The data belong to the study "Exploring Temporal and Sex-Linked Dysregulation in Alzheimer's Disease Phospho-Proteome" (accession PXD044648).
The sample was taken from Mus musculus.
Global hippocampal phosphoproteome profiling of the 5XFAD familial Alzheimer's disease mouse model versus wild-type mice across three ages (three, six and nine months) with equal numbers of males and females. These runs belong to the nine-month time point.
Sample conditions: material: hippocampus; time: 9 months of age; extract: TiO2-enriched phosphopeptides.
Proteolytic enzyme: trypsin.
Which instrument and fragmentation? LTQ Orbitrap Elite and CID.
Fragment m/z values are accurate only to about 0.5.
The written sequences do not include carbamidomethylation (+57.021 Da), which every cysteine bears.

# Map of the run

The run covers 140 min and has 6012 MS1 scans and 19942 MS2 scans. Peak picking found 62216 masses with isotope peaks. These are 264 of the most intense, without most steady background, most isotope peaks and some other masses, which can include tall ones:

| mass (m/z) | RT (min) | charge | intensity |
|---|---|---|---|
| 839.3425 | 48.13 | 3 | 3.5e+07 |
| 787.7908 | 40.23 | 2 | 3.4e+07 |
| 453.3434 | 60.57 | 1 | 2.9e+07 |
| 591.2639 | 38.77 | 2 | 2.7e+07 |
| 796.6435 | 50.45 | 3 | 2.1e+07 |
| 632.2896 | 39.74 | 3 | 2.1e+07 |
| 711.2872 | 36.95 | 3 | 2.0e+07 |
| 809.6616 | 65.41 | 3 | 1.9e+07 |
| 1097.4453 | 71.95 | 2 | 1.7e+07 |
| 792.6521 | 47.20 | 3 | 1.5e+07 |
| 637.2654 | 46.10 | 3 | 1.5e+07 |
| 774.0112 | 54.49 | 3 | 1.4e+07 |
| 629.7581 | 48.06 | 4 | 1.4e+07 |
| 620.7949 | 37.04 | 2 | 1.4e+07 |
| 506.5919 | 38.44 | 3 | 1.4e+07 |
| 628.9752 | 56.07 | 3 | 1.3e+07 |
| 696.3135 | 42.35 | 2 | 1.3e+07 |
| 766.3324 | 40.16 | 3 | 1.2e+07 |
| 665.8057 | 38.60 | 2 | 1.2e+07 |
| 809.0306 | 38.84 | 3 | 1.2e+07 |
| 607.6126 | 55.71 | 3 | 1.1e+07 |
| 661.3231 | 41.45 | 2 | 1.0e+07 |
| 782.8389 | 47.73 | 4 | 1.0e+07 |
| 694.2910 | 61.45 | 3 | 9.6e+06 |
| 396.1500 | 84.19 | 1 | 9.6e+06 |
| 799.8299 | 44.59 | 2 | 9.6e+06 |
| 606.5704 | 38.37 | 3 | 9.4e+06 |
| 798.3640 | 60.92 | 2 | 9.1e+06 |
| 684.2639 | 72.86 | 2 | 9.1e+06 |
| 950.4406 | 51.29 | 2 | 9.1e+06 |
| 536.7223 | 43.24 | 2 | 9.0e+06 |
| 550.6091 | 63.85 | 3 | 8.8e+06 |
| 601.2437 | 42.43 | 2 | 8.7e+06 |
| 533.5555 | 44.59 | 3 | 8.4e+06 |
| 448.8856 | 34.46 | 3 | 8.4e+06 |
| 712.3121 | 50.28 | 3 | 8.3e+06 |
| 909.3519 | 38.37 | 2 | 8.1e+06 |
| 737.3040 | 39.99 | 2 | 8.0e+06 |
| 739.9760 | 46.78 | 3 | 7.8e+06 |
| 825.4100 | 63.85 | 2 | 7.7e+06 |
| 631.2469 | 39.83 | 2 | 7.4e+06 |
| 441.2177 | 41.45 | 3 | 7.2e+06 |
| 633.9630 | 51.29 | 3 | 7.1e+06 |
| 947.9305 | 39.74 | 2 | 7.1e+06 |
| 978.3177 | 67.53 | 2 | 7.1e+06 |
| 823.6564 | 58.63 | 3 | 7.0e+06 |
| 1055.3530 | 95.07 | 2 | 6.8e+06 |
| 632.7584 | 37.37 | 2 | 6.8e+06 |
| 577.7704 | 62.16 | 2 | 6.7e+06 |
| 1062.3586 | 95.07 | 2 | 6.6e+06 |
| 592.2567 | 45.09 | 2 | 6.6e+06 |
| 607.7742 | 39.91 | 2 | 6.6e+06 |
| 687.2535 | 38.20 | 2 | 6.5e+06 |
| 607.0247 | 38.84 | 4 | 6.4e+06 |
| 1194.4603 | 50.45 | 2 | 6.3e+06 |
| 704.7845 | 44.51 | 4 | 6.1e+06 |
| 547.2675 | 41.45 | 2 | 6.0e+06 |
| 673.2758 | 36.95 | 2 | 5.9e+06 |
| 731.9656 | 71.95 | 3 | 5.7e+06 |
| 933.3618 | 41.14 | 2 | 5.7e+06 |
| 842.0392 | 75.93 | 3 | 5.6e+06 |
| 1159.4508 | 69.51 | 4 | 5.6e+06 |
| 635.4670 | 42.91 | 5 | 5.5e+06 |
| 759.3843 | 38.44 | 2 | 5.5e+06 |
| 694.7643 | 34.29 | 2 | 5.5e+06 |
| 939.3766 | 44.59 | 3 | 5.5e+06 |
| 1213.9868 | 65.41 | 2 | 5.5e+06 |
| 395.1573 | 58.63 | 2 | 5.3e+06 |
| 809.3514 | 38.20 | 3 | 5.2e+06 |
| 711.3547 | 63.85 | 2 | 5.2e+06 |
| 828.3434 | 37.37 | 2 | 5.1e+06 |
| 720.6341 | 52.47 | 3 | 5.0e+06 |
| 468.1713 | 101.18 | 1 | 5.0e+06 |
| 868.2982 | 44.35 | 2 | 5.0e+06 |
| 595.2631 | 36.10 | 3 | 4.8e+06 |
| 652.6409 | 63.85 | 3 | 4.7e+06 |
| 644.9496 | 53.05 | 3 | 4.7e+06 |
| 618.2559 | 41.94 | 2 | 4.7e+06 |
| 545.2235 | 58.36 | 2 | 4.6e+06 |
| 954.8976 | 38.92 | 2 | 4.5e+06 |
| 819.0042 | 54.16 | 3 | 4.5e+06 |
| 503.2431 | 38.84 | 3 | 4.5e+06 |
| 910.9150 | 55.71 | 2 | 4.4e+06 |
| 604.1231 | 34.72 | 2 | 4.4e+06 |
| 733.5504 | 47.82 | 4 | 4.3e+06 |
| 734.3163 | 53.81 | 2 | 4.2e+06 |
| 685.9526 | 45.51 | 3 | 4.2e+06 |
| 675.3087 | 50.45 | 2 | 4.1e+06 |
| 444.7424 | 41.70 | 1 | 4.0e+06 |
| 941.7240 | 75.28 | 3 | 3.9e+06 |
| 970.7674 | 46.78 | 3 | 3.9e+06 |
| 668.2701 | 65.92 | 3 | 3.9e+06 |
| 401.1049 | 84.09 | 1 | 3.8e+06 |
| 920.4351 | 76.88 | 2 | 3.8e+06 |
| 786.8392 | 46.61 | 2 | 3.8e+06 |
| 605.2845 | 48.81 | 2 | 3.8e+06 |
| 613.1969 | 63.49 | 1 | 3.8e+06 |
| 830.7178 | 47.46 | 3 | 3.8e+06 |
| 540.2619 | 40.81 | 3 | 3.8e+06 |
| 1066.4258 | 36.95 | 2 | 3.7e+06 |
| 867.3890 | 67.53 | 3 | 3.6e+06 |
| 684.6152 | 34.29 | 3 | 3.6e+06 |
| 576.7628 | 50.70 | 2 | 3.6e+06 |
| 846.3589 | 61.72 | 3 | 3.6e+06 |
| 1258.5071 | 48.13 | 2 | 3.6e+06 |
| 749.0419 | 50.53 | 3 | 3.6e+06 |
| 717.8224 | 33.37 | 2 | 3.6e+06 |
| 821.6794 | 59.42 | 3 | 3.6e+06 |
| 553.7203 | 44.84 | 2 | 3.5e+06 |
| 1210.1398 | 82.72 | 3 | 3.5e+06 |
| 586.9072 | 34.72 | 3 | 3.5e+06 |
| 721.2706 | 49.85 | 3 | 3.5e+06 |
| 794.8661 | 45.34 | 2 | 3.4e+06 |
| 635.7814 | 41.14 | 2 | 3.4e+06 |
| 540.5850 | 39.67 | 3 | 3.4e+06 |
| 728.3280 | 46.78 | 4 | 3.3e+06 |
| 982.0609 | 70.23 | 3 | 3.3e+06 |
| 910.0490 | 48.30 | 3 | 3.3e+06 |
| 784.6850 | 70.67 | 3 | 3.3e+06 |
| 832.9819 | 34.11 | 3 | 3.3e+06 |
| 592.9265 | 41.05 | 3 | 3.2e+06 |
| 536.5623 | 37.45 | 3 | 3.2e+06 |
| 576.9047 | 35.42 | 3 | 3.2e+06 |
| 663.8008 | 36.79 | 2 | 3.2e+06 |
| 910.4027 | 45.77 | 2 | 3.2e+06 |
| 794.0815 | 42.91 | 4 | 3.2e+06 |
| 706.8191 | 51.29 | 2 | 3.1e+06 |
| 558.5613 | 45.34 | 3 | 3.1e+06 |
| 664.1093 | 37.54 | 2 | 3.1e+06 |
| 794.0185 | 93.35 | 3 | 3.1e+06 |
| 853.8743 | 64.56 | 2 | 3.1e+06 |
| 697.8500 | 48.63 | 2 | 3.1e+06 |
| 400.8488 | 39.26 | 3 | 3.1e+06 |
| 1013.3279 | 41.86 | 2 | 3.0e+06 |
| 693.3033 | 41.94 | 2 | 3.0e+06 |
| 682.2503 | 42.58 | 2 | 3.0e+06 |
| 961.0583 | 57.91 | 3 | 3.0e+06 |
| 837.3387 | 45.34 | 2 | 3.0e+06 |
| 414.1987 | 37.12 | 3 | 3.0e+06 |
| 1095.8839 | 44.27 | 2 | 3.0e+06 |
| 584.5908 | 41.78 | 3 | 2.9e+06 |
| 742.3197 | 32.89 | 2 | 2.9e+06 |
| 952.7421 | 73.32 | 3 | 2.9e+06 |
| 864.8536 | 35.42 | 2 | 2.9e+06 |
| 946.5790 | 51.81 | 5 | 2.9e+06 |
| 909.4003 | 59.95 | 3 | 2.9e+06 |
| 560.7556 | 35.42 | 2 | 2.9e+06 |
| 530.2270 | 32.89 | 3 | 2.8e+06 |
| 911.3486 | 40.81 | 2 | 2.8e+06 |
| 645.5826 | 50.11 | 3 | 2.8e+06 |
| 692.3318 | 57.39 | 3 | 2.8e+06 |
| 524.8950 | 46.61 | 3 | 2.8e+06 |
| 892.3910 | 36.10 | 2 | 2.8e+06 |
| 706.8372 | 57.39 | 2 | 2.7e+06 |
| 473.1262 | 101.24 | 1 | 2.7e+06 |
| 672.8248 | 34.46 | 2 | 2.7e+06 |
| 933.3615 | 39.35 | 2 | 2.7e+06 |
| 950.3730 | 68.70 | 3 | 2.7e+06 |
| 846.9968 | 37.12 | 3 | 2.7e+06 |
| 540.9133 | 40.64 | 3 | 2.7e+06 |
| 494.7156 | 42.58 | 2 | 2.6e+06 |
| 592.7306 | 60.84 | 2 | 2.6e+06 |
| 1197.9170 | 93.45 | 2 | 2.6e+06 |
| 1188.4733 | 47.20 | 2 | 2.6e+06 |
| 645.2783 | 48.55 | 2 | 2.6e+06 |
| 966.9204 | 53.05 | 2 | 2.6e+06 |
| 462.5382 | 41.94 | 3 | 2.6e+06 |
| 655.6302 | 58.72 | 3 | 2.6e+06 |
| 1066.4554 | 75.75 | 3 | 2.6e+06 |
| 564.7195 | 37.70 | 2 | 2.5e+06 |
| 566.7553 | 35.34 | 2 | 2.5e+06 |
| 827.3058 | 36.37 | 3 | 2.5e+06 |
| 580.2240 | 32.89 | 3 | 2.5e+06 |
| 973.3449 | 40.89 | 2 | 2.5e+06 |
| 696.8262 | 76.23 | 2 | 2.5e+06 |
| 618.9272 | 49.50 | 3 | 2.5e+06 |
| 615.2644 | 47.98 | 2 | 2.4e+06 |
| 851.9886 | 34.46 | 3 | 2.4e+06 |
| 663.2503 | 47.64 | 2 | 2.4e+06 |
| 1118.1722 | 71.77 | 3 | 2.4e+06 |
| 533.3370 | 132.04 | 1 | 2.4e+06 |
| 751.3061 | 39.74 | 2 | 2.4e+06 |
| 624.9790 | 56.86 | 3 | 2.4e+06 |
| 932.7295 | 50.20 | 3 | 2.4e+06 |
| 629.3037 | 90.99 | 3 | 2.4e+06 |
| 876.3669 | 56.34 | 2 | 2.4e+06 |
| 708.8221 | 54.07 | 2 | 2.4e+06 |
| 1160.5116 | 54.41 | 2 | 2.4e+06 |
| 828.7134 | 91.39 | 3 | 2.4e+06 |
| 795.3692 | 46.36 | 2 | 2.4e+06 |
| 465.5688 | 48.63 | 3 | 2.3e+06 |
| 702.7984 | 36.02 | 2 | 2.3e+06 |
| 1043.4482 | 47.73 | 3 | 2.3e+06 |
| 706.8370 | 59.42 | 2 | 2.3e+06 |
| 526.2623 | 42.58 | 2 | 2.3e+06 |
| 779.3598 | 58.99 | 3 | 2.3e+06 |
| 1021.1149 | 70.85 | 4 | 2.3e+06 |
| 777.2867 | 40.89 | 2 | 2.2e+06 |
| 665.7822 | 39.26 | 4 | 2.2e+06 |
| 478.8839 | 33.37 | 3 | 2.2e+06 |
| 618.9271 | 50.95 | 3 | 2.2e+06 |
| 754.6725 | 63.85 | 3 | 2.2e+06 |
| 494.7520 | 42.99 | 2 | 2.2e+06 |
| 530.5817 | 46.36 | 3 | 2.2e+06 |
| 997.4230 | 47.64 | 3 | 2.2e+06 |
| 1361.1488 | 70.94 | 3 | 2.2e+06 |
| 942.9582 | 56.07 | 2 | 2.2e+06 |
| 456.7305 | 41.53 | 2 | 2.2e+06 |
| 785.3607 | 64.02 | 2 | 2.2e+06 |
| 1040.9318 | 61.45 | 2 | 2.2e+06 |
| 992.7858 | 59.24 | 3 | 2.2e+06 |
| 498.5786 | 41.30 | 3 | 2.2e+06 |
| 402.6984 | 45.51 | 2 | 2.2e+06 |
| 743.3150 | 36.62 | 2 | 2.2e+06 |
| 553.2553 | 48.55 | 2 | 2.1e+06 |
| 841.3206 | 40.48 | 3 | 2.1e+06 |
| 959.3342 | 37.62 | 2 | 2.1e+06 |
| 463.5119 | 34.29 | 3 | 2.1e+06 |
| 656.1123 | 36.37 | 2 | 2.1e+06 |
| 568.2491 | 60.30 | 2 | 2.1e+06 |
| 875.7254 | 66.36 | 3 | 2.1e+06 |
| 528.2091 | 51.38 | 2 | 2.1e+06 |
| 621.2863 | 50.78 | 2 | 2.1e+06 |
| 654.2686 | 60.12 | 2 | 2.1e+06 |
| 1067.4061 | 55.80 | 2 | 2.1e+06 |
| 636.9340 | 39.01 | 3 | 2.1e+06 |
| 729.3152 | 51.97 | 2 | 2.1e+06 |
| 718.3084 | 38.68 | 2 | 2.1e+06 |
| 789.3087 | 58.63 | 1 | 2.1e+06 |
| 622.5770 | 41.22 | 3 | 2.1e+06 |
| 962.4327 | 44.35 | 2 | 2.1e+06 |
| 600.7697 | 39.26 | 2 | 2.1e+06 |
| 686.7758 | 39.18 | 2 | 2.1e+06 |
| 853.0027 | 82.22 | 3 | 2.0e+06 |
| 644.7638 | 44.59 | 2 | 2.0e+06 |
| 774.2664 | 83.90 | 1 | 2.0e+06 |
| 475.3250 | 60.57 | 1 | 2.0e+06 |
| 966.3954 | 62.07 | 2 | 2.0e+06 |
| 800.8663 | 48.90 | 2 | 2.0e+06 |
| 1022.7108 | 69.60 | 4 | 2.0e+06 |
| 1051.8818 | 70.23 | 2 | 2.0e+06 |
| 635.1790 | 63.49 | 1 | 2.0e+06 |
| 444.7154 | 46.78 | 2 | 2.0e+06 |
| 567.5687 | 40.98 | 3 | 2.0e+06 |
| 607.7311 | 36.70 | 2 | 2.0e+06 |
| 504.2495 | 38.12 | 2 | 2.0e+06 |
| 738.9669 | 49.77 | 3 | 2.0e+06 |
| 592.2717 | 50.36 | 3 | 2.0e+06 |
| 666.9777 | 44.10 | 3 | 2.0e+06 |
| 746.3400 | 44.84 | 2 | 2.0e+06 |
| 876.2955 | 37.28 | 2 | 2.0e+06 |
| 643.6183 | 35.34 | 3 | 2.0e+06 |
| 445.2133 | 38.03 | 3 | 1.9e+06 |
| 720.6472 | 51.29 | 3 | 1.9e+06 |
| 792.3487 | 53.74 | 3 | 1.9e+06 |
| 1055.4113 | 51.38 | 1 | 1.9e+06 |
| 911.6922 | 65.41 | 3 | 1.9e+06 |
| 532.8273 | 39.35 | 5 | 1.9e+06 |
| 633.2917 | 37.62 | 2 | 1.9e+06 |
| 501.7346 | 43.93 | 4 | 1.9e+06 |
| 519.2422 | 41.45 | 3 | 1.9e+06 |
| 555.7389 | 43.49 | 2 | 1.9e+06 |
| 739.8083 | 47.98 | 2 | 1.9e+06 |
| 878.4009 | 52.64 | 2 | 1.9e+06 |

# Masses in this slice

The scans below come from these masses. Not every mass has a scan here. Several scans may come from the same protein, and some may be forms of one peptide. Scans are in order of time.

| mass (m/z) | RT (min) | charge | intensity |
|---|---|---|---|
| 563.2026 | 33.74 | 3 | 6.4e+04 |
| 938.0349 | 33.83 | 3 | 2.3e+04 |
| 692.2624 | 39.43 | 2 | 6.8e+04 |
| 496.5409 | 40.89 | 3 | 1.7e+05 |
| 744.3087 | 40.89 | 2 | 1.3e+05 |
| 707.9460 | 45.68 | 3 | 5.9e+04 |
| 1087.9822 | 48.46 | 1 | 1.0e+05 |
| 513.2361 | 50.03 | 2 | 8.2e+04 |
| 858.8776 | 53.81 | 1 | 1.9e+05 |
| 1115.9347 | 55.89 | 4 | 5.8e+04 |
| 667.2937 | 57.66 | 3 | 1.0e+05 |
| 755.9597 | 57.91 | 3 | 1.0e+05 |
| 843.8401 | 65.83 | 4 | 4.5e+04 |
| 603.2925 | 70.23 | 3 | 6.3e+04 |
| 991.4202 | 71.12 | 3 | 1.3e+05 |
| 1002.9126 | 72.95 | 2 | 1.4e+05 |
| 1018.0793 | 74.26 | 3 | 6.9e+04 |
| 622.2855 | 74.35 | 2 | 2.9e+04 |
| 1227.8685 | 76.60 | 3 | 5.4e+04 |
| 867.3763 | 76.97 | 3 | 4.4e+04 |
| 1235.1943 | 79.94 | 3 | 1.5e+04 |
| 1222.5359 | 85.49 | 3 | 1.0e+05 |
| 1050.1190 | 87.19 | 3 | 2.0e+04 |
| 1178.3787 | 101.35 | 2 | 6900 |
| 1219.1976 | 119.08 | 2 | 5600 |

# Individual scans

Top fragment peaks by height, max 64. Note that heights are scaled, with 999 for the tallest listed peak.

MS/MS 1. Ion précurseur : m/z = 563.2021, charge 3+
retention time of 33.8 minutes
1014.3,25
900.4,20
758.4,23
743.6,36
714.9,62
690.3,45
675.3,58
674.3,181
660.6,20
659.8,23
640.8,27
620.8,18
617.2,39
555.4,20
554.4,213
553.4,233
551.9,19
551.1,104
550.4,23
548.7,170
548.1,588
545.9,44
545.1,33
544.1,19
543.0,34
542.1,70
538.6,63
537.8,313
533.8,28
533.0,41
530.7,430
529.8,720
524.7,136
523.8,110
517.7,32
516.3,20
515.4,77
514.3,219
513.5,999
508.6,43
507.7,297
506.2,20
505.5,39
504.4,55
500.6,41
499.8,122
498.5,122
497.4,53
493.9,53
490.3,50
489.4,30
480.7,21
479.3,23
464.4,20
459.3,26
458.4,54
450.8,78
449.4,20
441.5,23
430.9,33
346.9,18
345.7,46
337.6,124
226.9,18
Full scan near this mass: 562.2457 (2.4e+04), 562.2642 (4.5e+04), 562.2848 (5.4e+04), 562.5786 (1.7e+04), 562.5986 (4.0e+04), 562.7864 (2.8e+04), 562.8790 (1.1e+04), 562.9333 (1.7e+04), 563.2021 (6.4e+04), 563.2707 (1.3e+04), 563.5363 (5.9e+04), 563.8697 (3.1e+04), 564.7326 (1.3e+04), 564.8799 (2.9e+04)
Ranked matches:
1. RHS[Phospho]CS[Phospho]PEPEEGSR - 90%
Annotation: y6 = 674.3, y6++ = 337.6, y8 +PE = 900.4, y8++ = 450.8, b7 = 1014.3, b7++ = 507.7, b5-H3PO4 = 690.3, b5-H3PO4++ = 345.7, y6 isotope = 675.3

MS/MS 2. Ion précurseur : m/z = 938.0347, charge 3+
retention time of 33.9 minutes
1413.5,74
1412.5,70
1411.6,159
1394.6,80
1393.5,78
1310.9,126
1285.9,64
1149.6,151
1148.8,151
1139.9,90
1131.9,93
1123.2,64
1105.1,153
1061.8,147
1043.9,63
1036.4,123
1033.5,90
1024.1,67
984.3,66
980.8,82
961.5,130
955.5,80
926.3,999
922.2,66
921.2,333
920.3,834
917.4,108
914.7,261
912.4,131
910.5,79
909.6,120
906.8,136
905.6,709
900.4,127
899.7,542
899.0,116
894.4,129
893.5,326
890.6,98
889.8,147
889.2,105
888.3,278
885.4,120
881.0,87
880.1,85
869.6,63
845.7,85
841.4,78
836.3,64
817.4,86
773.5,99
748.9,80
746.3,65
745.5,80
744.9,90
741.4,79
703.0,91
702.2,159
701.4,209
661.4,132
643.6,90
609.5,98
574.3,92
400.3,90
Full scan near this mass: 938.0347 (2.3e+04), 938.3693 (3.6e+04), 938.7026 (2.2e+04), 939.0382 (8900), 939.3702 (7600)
Ranked matches:
1. GGGGNSSSSGSGSGSGSGSPSTGSSGS[Phospho]SSSPGAR - 25%
2. GGGGNSSSSGSGSGSGSGSPSTGSSGSS[Phospho]SSPGAR - 15%
3. GGGGNSSSSGSGSGSGSGSPSTGSSGSSSS[Phospho]PGAR - 15%
4. GGGGNSSSSGSGSGSGSGSPSTGSS[Phospho]GSSSSPGAR - 10%
These differ only in where the modification sits.
Annotation for the leading candidate: y4 = 400.3, y6 +SS = 574.3, y7 +S = 661.4, y9 +GS[Phospho] = 885.4, y13++ = 609.5, y15++ +PS = 701.4, y16++ +S = 744.9, y17++ +G = 773.5, y19++ +GS = 845.7, y21++ +GS = 917.4, y25++ = 1061.8, y26++ +S = 1105.1, y27++ +S = 1148.8, b14 = 1036.4, b19 = 1411.6, y19-H2O++ = 836.3, y24-H2O++ = 1024.1, b19-H2O = 1393.5, p-H3PO4+++ = 905.6, b19 isotope = 1412.5

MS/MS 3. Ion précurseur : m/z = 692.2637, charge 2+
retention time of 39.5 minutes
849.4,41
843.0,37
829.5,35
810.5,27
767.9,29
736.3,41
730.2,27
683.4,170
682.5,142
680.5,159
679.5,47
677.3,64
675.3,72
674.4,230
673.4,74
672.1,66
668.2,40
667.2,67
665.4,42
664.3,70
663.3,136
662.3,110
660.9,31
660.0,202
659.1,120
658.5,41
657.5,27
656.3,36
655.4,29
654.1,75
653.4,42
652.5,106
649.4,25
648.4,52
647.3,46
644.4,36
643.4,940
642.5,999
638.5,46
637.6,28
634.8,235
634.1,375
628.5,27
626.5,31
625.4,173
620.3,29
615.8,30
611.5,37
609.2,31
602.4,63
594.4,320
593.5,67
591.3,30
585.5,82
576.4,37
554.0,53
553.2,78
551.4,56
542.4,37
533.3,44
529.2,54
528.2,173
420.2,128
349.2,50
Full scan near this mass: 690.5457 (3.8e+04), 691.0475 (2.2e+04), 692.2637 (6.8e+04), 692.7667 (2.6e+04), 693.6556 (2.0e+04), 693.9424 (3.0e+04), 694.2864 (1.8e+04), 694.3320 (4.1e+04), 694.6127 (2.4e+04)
Ranked matches:
1. SPS[Phospho]SS[Phospho]TGSIASSR - 20%
2. SPS[Phospho]SST[Phospho]GSIASSR - 10%
3. S[Phospho]PSSS[Phospho]TGSIASSR - 10%
4. SPSS[Phospho]S[Phospho]TGSIASSR - 10%
These differ only in where the modification sits.
Annotation for the leading candidate: y3 +SSR = 349.2, y4 +A = 420.2, y5 +I = 533.3, y6 +S = 620.3, y7 +G = 677.3, y6-H2O = 602.4, b6-H3PO4 = 609.2, p-H2O++ = 683.4

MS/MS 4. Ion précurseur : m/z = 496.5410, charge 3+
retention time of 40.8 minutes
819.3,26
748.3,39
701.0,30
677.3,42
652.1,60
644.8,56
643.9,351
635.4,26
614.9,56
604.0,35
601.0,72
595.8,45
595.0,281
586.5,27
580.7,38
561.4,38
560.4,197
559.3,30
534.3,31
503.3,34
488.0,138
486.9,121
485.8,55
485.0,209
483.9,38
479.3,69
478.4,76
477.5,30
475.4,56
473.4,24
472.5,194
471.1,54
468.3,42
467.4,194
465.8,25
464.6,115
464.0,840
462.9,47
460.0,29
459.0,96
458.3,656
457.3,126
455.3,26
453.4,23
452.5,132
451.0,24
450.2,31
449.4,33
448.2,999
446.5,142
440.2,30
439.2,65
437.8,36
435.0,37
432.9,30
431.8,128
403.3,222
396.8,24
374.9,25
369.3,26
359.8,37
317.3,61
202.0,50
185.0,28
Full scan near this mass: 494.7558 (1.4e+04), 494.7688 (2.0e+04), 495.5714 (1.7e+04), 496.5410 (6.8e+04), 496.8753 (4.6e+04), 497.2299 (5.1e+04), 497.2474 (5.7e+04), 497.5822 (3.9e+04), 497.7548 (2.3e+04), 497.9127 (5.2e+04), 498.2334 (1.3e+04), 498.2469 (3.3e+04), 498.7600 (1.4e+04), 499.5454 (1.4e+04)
Ranked matches:
1. SNS[Phospho]WQGNMGGNKK - 98%
Annotation: y4 = 446.5, y5 +G = 503.3, y7 +NM = 748.3, y8++ +G = 403.3, y9++ +Q = 467.4, y10++ +W = 560.4, y11++ +S[Phospho] = 643.9, b2 +SN = 202.0, y11-H3PO4++ = 595.0, b4-H3PO4 = 457.3, p-H3PO4+++ = 464.0

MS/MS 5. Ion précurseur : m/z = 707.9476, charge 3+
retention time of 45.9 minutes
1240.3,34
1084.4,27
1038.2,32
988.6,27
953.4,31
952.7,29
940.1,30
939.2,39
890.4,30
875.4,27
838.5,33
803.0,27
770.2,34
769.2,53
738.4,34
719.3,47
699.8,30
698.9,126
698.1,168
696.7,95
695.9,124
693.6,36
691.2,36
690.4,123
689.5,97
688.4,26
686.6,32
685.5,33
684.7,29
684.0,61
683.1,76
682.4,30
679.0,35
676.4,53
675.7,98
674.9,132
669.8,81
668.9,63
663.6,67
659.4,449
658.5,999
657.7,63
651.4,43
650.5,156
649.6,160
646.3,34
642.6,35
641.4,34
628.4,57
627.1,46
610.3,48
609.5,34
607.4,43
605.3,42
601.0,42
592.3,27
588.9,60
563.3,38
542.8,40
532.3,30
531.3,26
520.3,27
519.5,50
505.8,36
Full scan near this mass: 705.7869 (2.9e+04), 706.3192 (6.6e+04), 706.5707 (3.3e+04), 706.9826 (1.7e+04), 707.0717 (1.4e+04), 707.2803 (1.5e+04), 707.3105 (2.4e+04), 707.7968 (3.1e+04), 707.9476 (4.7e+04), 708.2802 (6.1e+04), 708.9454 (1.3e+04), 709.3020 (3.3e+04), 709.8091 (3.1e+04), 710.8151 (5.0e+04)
Ranked matches:
1. EGASSS[Phospho]EPNVSDYNSDNAAK - 35%
2. EGASS[Phospho]SEPNVSDYNSDNAAK - 25%
3. EGAS[Phospho]SSEPNVSDYNSDNAAK - 25%
These differ only in where the modification sits.
Annotation for the leading candidate: y6 = 605.3, y7 +N = 719.3, y10 +SDY = 1084.4, y10++ = 542.8, y11++ +V = 592.3, y12++ +N = 649.6, y13++ +P = 698.1, b10 = 1038.2

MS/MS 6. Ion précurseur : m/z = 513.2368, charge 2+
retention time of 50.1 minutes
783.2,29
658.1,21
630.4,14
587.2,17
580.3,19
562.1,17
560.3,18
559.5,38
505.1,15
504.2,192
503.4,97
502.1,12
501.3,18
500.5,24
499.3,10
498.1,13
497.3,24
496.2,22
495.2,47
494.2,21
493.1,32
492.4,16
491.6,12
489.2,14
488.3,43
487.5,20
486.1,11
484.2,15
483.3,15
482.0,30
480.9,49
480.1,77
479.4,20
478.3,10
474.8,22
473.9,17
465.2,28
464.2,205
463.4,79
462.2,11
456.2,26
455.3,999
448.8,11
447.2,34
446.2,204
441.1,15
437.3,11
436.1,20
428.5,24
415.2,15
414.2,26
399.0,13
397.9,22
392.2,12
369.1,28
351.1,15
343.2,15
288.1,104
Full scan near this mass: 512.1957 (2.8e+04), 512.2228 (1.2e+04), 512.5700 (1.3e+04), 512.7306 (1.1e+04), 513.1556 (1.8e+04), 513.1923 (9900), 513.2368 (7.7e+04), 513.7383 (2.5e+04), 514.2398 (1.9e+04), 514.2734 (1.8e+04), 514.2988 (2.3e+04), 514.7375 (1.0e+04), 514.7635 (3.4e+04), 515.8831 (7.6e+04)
Ranked matches:
1. ELGS[Phospho]LPSSR - 98%
Annotation: y4 = 446.2, y7 +GS[Phospho]L = 783.2, b4-H3PO4 = 369.1, p-H3PO4++ = 464.2, p-H2O++ = 504.2, y4 isotope = 447.2

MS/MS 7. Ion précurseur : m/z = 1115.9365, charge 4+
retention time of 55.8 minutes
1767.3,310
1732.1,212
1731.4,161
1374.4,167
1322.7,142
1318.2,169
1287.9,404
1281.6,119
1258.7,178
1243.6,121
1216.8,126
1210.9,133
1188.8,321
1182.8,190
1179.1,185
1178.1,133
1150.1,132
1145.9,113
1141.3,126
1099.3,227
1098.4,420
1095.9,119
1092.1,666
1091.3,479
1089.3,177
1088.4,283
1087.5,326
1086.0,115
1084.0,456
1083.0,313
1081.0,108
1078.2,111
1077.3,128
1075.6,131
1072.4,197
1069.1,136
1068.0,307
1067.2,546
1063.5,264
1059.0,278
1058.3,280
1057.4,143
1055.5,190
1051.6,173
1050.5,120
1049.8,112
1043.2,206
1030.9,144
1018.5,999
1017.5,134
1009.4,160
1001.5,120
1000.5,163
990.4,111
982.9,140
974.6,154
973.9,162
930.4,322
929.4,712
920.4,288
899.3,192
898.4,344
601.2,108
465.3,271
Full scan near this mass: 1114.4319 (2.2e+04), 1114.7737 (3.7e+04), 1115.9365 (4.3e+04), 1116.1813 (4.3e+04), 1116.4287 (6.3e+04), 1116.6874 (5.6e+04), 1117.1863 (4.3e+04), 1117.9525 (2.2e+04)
Ranked matches: unidentified

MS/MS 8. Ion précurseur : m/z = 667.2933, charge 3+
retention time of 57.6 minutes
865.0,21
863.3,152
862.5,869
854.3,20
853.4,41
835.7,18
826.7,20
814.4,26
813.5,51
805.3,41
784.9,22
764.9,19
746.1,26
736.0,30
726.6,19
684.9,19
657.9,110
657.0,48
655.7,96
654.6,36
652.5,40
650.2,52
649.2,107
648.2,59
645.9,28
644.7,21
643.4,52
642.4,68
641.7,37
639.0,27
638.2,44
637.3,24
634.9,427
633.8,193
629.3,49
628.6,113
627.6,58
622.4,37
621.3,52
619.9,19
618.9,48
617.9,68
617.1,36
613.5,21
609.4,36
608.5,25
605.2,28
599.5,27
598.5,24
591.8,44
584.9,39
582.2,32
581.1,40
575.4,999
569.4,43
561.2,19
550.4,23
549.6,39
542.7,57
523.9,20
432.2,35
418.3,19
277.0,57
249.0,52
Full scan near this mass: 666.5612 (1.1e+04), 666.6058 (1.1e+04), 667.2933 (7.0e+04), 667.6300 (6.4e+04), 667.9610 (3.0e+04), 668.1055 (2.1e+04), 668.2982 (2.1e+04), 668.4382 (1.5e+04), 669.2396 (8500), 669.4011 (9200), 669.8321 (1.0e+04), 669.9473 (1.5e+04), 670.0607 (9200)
Ranked matches:
1. YLPEEVAHSDISETSS[Phospho]R - 35%
2. YLPEEVAHSDISETS[Phospho]SR - 30%
3. YLPEEVAHSDISET[Phospho]SSR - 20%
4. YLPEEVAHSDIS[Phospho]ETSSR - 10%
These differ only in where the modification sits.
Annotation for the leading candidate: y6 = 746.1, y15++ = 862.5, y15+++ = 575.4, b2 +YL = 277.0, y4-H3PO4 = 432.2, y5-H3PO4 = 561.2, p-H3PO4+++ = 634.9

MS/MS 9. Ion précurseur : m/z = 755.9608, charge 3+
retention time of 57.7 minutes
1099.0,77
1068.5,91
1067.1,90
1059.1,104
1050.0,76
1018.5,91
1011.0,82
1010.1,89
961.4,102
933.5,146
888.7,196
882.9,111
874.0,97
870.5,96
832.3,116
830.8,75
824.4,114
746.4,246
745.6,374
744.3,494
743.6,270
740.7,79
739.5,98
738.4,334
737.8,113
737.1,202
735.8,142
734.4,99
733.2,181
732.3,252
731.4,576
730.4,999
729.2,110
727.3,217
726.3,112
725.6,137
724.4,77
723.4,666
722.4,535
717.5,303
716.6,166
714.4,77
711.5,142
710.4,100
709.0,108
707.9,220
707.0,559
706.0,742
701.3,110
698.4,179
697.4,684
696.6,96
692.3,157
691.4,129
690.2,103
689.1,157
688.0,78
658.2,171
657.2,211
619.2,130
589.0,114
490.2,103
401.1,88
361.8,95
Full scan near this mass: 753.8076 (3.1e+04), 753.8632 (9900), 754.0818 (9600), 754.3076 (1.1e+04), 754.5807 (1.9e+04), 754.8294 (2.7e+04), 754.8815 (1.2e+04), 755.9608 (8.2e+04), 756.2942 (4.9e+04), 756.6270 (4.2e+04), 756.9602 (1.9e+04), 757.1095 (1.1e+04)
Ranked matches:
1. VSDVTSSGVQS[Phospho]FDEEEGDANN - 80%
Annotation: y5 = 490.2, y6 +E = 619.2, b4 = 401.1, b9 = 832.3, b15++ = 824.4, b12-H3PO4++ = 589.0, b19-H3PO4++ = 961.4, b20-H3PO4++ = 1018.5, p-H3PO4+++ = 723.4

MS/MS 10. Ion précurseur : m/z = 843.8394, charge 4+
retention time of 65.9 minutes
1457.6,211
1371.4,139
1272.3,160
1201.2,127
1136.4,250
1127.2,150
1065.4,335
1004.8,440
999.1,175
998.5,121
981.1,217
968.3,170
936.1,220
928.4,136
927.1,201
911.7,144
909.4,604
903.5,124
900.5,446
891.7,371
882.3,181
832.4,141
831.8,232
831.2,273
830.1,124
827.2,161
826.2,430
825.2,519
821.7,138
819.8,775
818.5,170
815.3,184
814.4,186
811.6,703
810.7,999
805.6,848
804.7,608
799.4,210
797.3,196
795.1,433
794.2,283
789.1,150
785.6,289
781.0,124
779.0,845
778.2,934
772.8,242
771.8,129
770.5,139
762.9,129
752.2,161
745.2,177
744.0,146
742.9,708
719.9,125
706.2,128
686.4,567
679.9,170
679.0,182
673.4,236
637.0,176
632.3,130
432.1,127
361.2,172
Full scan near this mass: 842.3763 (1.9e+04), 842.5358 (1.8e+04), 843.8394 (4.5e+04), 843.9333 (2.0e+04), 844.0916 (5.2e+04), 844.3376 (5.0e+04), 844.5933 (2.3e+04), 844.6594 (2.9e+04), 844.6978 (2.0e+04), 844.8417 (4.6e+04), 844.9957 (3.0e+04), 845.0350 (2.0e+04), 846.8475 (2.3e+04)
Ranked matches:
1. ATEEEDS[Phospho]DEDAVLAPSGVTGAGTGDEGDGQAPGST - 45%
2. AT[Phospho]EEEDSDEDAVLAPSGVTGAGTGDEGDGQAPGST - 15%
These differ only in where the modification sits.
Annotation for the leading candidate: y4 = 361.2, y5 +A = 432.1, b10 = 1201.2, b12 +AV = 1371.4, b12++ = 686.4, b19++ = 999.1, b11 or b27-H3PO4++ = 1272.3, b14-H3PO4 or b31-H3PO4++ = 1457.6, p-H3PO4++++ = 819.8

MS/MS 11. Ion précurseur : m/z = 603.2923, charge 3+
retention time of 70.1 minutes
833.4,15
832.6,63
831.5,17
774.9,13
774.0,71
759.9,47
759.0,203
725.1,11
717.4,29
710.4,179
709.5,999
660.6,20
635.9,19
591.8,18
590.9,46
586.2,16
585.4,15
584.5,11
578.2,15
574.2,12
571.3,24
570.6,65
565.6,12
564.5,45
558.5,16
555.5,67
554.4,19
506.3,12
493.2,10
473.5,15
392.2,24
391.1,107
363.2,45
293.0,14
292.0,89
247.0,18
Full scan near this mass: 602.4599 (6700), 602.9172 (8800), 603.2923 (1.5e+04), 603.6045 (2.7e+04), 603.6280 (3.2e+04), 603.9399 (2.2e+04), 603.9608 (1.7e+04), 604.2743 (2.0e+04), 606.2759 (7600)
Ranked matches:
1. SGFVPNVVHSS[Phospho]EEVIK - 55%
2. SGFVPNVVHS[Phospho]SEEVIK - 45%
These differ only in where the modification sits.
Annotation for the leading candidate: y12++ = 709.5, y13++ +V = 759.0, y14++ +F = 832.6, b3 +SGF = 292.0, b4 +V = 391.1, a4 = 363.2, b4 isotope = 392.2

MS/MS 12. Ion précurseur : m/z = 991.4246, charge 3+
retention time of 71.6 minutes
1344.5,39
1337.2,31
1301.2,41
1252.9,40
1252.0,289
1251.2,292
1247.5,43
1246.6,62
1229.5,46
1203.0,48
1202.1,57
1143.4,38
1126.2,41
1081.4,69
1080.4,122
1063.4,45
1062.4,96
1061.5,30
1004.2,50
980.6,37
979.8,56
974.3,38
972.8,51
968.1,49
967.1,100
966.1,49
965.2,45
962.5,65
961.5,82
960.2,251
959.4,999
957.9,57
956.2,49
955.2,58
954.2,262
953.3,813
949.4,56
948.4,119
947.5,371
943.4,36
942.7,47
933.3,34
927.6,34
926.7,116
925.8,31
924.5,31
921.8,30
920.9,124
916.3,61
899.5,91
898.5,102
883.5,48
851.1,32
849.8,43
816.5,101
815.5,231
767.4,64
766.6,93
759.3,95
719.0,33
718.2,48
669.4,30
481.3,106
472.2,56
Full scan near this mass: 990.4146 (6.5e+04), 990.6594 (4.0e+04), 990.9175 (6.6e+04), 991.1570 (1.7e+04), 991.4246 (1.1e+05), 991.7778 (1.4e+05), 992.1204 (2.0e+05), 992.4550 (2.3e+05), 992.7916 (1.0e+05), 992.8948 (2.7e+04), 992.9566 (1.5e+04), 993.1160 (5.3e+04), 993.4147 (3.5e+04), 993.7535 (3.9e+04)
Ranked matches:
1. SDVAVPLTLHGYSDPGSEES[Phospho]GADCSVSR - 20%
2. SDVAVPLTLHGYSDPGS[Phospho]EESGADCSVSR - 15%
3. SDVAVPLTLHGYS[Phospho]DPGSEESGADCSVSR - 5%
4. SDVAVPLTLHGYSDPGSEESGADCSVS[Phospho]R - 5%
These differ only in where the modification sits.
Annotation for the leading candidate: y14++ = 759.3, y23++ = 1251.2, b5 = 472.2, b20++ = 1061.5, y18-H2O++ = 961.5, y23-H3PO4++ = 1202.1

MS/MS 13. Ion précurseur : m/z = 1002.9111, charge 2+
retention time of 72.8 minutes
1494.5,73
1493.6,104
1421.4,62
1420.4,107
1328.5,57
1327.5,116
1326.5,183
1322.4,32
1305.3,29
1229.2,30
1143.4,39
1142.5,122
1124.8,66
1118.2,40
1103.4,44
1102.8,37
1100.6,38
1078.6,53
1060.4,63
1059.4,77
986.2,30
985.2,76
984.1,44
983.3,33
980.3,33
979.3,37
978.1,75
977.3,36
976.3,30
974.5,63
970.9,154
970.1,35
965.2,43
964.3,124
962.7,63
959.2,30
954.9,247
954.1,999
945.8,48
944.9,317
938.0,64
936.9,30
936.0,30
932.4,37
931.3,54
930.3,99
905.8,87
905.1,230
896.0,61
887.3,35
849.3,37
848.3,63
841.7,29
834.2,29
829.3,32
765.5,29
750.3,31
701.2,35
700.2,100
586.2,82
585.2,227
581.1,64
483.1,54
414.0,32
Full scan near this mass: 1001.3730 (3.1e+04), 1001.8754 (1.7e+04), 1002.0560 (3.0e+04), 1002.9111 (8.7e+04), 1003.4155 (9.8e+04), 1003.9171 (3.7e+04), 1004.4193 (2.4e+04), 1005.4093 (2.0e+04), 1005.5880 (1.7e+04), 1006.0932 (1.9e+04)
Ranked matches:
1. SSGS[Phospho]LS[Phospho]PGLETEDPLEAR - 40%
2. S[Phospho]SGSLS[Phospho]PGLETEDPLEAR - 35%
3. SS[Phospho]GSLS[Phospho]PGLETEDPLEAR - 20%
These differ only in where the modification sits.
Annotation for the leading candidate: y5 = 585.2, y6 +D = 700.2, y7 +E = 829.3, y8 +T = 930.3, y9 +E = 1059.4, y12 +PGL = 1326.5, y13 +S[Phospho] = 1493.6, y15++ +S[Phospho]L = 887.3, b12 = 1305.3, b13 +D = 1420.4, b5-H3PO4 = 414.0, b6-H3PO4 = 581.1, b9-H3PO4 = 848.3, b10-H3PO4 = 977.3, b13-H3PO4 = 1322.4, p-H3PO4++ = 954.1, y5 isotope = 586.2, y6 isotope = 701.2, b9-H3PO4 isotope = 849.3, y8 isotope = 931.3, y9 isotope = 1060.4, y12 isotope = 1327.5, b13 isotope = 1421.4, y13 isotope = 1494.5

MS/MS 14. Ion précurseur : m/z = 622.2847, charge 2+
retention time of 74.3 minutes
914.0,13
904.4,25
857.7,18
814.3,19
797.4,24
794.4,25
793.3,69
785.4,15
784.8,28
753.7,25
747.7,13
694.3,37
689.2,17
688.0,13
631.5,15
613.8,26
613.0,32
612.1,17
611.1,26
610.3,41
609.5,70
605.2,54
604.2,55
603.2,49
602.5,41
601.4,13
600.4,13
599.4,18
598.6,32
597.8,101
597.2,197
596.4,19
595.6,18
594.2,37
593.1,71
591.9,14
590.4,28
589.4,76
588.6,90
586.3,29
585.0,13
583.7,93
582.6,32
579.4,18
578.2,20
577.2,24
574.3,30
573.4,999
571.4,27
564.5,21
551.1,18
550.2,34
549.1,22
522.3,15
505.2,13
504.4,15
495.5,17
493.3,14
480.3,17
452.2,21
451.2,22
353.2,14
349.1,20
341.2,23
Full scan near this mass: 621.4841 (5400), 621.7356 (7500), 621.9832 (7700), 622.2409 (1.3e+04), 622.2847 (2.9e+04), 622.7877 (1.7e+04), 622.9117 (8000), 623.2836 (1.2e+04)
Ranked matches:
1. GS[Phospho]LIVDMVSDK - 99%
Annotation: y6 = 694.3, y7 +V = 793.3, b4 = 451.2, b5 +V = 550.2, b4-H3PO4 = 353.2, b8-H3PO4 = 797.4, p-H3PO4++ = 573.4, y7 isotope = 794.4

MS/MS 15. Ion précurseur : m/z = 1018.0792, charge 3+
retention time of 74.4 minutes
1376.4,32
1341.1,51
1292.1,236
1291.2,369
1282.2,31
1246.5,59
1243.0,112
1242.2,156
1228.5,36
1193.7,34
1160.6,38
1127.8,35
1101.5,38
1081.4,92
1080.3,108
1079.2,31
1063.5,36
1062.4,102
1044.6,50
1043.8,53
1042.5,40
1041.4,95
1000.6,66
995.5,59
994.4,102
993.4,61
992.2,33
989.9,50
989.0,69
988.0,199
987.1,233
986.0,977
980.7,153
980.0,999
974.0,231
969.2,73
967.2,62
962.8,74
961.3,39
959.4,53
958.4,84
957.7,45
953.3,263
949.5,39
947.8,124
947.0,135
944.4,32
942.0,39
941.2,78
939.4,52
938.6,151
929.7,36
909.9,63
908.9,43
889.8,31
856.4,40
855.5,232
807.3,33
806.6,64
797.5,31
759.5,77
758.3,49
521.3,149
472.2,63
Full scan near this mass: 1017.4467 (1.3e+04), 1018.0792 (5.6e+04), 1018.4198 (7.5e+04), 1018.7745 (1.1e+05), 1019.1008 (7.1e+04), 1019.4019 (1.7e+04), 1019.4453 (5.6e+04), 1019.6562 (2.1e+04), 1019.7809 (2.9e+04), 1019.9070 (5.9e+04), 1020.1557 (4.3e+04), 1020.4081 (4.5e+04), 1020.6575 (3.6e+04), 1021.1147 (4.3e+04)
Ranked matches:
1. SDVAVPLTLHGYS[Phospho]DPGS[Phospho]EESGADCSVSR - 20%
2. SDVAVPLT[Phospho]LHGYSDPGS[Phospho]EESGADCSVSR - 15%
3. SDVAVPLT[Phospho]LHGYS[Phospho]DPGSEESGADCSVSR - 10%
4. SDVAVPLTLHGYS[Phospho]DPGSEESGADCS[Phospho]VSR - 5%
These differ only in where the modification sits.
Annotation for the leading candidate: y9 = 938.6, y23++ = 1291.2, b5 = 472.2, b18++ = 993.4, b20++ +ES = 1101.5, y22-H3PO4++ = 1193.7, b18-H3PO4++ = 944.4, y23-H3PO4++ or y22++ = 1242.2

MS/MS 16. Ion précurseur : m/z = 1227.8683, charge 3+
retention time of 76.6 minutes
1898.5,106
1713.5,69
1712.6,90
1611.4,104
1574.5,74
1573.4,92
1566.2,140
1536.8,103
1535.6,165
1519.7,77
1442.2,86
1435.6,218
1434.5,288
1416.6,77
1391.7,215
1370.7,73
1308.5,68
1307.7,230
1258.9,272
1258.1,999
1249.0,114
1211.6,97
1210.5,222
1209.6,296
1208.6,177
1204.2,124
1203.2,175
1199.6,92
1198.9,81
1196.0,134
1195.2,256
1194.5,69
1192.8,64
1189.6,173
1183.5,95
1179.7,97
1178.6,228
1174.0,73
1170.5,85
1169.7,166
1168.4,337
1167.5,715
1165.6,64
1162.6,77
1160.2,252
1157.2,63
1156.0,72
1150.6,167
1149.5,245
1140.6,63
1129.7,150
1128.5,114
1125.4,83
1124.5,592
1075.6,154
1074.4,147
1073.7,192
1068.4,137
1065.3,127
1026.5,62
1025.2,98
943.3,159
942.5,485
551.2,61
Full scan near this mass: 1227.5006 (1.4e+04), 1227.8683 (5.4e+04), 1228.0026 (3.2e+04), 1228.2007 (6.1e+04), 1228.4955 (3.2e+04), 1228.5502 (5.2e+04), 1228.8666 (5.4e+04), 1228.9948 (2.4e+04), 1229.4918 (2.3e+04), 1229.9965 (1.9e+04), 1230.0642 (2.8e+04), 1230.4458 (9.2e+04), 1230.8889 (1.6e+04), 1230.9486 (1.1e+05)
Ranked matches:
1. GPSPLVTM[Oxidation]TPAVPAVTPVDEES[Phospho]S[Phospho]DGEPDQEAVQR - 75%
2. GPSPLVTM[Oxidation]TPAVPAVT[Phospho]PVDEES[Phospho]SDGEPDQEAVQR - 5%
3. GPSPLVTM[Oxidation]TPAVPAVT[Phospho]PVDEESS[Phospho]DGEPDQEAVQR - 5%
These differ only in where the modification sits.
Annotation for the leading candidate: y8 = 942.5, y10 +GE = 1128.5, y18++ = 1073.7, y19++ +T = 1124.5, y20++ +V = 1174.0, y21++ +A = 1209.6, y22++ +P = 1258.1, y25++ +PAV = 1391.7, y26++ +T = 1442.2, y28++ +TM[Oxidation] = 1566.2, b6 = 551.2, b11 = 1068.4, b12 +V = 1167.5, b15 +PAV = 1434.5, b16 +T = 1535.6, y19-H3PO4++ = 1075.6, y22-H2O++ = 1249.0, b12-H2O = 1149.5, b15-H2O = 1416.6, y17++ or y18-H3PO4++ = 1025.2, p-H3PO4+++ = 1195.2, y8 isotope = 943.3, b12-H2O isotope = 1150.6, b12 isotope = 1168.4, b15 isotope = 1435.6, b16 isotope = 1536.8

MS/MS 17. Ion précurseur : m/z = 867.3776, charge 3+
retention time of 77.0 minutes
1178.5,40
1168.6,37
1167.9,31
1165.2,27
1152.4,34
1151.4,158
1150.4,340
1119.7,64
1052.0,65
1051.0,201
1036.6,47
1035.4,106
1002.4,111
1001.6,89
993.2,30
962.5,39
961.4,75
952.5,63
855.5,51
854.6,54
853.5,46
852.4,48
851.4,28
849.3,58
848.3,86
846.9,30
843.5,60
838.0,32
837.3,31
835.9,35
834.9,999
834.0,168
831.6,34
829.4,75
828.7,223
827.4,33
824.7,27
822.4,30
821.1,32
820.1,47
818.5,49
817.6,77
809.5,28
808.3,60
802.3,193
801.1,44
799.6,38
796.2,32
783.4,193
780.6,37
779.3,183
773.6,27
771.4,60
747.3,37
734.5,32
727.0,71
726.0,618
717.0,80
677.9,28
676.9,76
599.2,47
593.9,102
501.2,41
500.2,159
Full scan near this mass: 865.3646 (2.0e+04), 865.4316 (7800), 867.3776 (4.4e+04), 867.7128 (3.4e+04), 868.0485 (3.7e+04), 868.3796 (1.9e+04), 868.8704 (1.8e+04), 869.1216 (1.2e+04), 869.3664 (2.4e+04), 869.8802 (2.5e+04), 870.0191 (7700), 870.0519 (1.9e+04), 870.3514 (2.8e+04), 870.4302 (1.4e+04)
Ranked matches:
1. VVTTHS[Phospho]SGWDPS[Phospho]PGASFQVPEVR - 35%
2. VVT[Phospho]THSSGWDPS[Phospho]PGASFQVPEVR - 20%
3. VVTT[Phospho]HSSGWDPS[Phospho]PGASFQVPEVR - 20%
4. VVTTHSS[Phospho]GWDPS[Phospho]PGASFQVPEVR - 20%
These differ only in where the modification sits.
Annotation for the leading candidate: y4 = 500.2, y5 +V = 599.2, y8 +SFQ = 961.4, y11++ +PGA = 593.9, y13++ +PS[Phospho] = 726.0, y14++ +D = 783.4, b9 = 1035.4, b10 +D = 1150.4, b19++ = 1051.0, y15-H3PO4++ = 827.4, b15-H3PO4++ = 771.4, b18-H3PO4++ = 952.5, b19-H3PO4++ = 1002.4, p-H3PO4+++ = 834.9, y4 isotope = 501.2, y8 isotope = 962.5, b10 isotope = 1151.4

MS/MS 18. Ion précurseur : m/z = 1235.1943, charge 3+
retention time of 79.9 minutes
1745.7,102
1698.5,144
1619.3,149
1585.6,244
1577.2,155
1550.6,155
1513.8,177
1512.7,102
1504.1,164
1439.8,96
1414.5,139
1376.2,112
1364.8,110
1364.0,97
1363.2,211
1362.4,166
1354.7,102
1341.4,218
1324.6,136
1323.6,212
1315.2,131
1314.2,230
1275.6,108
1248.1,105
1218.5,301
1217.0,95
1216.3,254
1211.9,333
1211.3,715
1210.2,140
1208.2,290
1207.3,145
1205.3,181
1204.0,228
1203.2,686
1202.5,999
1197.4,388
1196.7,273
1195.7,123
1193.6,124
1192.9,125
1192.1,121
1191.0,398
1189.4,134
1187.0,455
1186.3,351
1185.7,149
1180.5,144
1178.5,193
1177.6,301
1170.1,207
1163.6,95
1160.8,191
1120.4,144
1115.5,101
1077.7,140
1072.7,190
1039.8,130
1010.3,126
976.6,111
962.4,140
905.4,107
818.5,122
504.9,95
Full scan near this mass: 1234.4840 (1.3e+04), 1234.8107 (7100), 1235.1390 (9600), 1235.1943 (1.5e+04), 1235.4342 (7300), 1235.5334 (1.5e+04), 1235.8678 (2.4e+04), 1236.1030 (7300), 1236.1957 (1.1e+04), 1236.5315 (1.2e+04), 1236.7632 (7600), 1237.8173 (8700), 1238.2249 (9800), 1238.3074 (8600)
Ranked matches:
1. SADECDGGSTPRPPEDSLSGDS[Phospho]DVDTASTISLLSGK - 40%
2. SADECDGGSTPRPPEDSLS[Phospho]GDSDVDTASTISLLSGK - 20%
3. SADECDGGSTPRPPEDS[Phospho]LSGDSDVDTASTISLLSGK - 15%
4. SADECDGGST[Phospho]PRPPEDSLSGDSDVDTASTISLLSGK - 10%
These differ only in where the modification sits.
Annotation for the leading candidate: y8 = 818.5, y9 +S = 905.4, y10 +A = 976.6, y11 +T = 1077.7, y12 +D = 1192.9, y17 = 1745.7, y30++ = 1513.8, b26++ = 1364.8, b30++ = 1550.6, b33-H2O++ = 1698.5, b23++ or b24-H3PO4++ = 1207.3, y25++ or b25++ = 1314.2, p-H3PO4+++ = 1202.5

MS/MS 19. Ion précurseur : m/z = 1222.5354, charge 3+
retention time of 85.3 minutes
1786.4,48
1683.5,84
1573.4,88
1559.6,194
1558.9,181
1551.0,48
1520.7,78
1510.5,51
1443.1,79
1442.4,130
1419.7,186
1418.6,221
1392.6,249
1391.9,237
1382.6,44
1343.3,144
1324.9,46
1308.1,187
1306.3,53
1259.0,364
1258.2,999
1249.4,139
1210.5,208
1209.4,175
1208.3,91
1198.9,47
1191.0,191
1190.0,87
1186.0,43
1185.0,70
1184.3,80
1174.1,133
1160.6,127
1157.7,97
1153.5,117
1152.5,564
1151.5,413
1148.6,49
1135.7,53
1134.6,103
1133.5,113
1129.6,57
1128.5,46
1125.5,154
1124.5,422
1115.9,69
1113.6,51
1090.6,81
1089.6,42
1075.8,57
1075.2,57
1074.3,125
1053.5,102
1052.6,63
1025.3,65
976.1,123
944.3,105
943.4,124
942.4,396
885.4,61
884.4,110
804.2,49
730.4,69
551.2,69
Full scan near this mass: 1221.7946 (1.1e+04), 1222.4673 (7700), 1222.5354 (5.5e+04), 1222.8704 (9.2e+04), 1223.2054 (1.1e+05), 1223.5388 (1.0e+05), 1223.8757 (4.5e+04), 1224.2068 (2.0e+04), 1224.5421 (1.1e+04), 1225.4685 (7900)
Ranked matches:
1. GPSPLVTMTPAVPAVTPVDEES[Phospho]S[Phospho]DGEPDQEAVQR - 40%
2. GPSPLVTMTPAVPAVT[Phospho]PVDEESS[Phospho]DGEPDQEAVQR - 30%
3. GPSPLVTMTPAVPAVT[Phospho]PVDEES[Phospho]SDGEPDQEAVQR - 20%
These differ only in where the modification sits.
Annotation for the leading candidate: y6 = 730.4, y8 +PD = 942.4, y18++ = 1074.3, y19++ +T = 1124.5, y20++ +V = 1174.1, y21++ +A = 1209.4, y22++ +P = 1258.2, y24++ +AV = 1343.3, y25++ +P = 1391.9, y26++ +T = 1442.4, b6 = 551.2, b9 +TMT = 884.4, b11 +PA = 1052.6, b12 +V = 1151.5, b15 +PAV = 1418.6, y9-H2O = 1053.5, y12-H2O = 1392.6, y13-H2O = 1559.6, y21-H3PO4++ = 1160.6, y25-H2O++ = 1382.6, b12-H2O = 1133.5, y16++ or y17-H3PO4++ = 976.1, p-H3PO4+++ = 1190.0, b9 isotope = 885.4, y8 isotope = 943.4

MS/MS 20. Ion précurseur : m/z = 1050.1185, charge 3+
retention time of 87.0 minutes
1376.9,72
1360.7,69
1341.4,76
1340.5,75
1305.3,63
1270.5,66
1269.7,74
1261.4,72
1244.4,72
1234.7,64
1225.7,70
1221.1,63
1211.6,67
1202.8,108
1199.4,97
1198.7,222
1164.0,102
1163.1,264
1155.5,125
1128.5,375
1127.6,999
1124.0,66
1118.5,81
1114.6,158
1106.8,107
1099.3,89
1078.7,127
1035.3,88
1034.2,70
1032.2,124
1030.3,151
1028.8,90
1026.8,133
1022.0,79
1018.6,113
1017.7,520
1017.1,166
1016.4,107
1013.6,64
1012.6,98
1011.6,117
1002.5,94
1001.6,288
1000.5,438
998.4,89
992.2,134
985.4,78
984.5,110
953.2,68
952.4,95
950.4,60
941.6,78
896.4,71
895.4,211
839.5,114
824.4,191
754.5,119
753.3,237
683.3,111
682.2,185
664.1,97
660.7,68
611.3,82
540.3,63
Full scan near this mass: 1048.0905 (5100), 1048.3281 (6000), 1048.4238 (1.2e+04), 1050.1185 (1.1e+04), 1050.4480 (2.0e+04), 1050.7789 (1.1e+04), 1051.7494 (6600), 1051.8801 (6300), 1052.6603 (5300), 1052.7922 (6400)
Ranked matches:
1. [Acetyl]-AAAAAAAAAAAAGDSDSWDADTFS[Phospho]M[Oxidation]EDPVRK - 25%
2. [Acetyl]-AAAAAAAAAAAAGDSDS[Phospho]WDADTFSM[Oxidation]EDPVRK - 25%
3. [Acetyl]-AAAAAAAAAAAAGDS[Phospho]DSWDADTFSM[Oxidation]EDPVRK - 25%
4. [Acetyl]-AAAAAAAAAAAAGDSDSWDADT[Phospho]FSM[Oxidation]EDPVRK - 10%
These differ only in where the modification sits.
Annotation for the leading candidate: y16++ = 998.4, y18++ +DS = 1099.3, y19++ +G = 1127.6, y20++ +A = 1163.1, y21++ +A = 1198.7, y25++ = 1340.5, b7 = 540.3, b8 +A = 611.3, b9 +A = 682.2, b10 +A = 753.3, b11 +A = 824.4, b12 +A = 895.4, b13 +G = 952.4, y19-H2O++ = 1118.5, p-H3PO4+++ = 1017.7, b12 isotope = 896.4, b13 isotope = 953.2

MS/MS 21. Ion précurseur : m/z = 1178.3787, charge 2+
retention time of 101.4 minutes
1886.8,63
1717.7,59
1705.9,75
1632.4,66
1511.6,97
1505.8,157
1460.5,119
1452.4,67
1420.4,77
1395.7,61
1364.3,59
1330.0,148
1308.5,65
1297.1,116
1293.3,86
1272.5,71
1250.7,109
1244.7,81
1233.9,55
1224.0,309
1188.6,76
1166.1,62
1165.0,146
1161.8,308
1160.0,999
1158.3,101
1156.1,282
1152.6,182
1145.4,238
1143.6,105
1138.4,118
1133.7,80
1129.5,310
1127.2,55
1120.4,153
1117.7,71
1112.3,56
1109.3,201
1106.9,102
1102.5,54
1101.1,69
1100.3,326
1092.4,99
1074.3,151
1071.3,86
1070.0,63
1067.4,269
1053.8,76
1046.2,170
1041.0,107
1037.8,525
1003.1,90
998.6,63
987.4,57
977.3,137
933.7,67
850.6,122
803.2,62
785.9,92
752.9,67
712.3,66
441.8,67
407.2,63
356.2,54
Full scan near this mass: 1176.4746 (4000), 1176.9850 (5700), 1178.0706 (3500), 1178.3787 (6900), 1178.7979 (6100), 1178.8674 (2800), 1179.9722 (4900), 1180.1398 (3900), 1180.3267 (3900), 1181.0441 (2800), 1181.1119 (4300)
Ranked matches: unassigned

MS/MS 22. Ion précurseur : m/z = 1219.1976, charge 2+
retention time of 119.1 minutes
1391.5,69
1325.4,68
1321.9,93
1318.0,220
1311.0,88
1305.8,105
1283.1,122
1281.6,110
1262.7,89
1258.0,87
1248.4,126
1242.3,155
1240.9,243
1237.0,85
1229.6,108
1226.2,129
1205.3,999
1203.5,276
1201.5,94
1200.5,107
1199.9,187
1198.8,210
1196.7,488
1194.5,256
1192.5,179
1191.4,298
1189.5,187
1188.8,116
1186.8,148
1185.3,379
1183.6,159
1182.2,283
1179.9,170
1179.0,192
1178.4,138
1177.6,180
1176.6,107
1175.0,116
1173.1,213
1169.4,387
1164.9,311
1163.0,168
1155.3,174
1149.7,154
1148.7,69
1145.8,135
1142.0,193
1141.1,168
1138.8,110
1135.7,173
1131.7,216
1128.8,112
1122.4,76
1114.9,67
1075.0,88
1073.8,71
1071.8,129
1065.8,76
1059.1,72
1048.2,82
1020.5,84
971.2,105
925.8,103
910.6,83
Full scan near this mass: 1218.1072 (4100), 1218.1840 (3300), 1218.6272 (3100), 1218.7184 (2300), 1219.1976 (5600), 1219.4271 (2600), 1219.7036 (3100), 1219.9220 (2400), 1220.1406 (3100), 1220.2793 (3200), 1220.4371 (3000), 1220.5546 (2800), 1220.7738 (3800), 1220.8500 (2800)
Ranked matches: none found

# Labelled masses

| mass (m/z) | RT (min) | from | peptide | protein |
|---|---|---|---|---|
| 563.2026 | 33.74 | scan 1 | RHS[Phospho]CS[Phospho]PEPEEGSR | Cul9 |
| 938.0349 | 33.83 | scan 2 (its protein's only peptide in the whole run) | GGGGNSSSSGSGSGSGSGSPSTGSSGS[Phospho]SSSPGAR (only a guess) | Asph, if the peptide is right (rests on one peptide) |
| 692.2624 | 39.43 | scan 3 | SPS[Phospho]SS[Phospho]TGSIASSR (only a guess) | Adam22, if the peptide is right |
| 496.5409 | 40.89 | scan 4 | SNS[Phospho]WQGNMGGNKK | Adam22 |
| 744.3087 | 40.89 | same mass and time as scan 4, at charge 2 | SNS[Phospho]WQGNMGGNKK | Adam22 |
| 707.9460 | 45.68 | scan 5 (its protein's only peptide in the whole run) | EGASSS[Phospho]EPNVSDYNSDNAAK (site uncertain) | Dgkg (rests on one peptide) |
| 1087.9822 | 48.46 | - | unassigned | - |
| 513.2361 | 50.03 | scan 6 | ELGS[Phospho]LPSSR | Cul9 |
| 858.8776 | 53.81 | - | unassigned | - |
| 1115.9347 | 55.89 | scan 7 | unassigned | - |
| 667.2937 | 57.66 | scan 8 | YLPEEVAHSDISETSS[Phospho]R (site uncertain) | Grin2a |
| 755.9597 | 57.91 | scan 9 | VSDVTSSGVQS[Phospho]FDEEEGDANN (uncertain) | Fam131b, if the peptide is right |
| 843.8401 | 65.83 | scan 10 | ATEEEDS[Phospho]DEDAVLAPSGVTGAGTGDEGDGQAPGST (only a guess) | Ranbp3, if the peptide is right |
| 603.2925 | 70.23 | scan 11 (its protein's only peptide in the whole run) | SGFVPNVVHSS[Phospho]EEVIK (site uncertain) | Rab39b (rests on one peptide) |
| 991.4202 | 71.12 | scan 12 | SDVAVPLTLHGYSDPGSEES[Phospho]GADCSVSR (only a guess) | Map6d1, if the peptide is right |
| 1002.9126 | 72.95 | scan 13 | SSGS[Phospho]LS[Phospho]PGLETEDPLEAR (site uncertain) | Tnks1bp1 |
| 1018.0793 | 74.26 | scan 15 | SDVAVPLTLHGYS[Phospho]DPGS[Phospho]EESGADCSVSR (only a guess) | Map6d1, if the peptide is right |
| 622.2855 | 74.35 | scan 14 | GS[Phospho]LIVDMVSDK | Grin2a |
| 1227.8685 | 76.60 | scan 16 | GPSPLVTM[Oxidation]TPAVPAVTPVDEES[Phospho]S[Phospho]DGEPDQEAVQR (site uncertain) | Sik3 |
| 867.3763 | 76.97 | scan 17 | VVTTHS[Phospho]SGWDPS[Phospho]PGASFQVPEVR (site uncertain) | Map6d1 |
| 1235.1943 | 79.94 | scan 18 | SADECDGGSTPRPPEDSLSGDS[Phospho]DVDTASTISLLSGK (site uncertain) | Cep170b |
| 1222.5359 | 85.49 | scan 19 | GPSPLVTMTPAVPAVTPVDEES[Phospho]S[Phospho]DGEPDQEAVQR (site uncertain) | Sik3 |
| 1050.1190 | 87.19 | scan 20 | [Acetyl]-AAAAAAAAAAAAGDSDSWDADTFS[Phospho]M[Oxidation]EDPVRK (site uncertain) | Eif3j2 |
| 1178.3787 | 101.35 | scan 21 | unassigned | - |
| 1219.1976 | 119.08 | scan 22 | unassigned | - |

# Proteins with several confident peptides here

- Scans 1 and 6: 2 peptides of Cullin-9 (Cul9, Q80TT8). These scans cover residues 581-602 of its 2530 residues.
- Scans 8 and 14: 2 peptides of Glutamate receptor ionotropic, NMDA 2A (Grin2a, P35436). These scans cover residues 928-938 and 1051-1067 of its 1464 residues.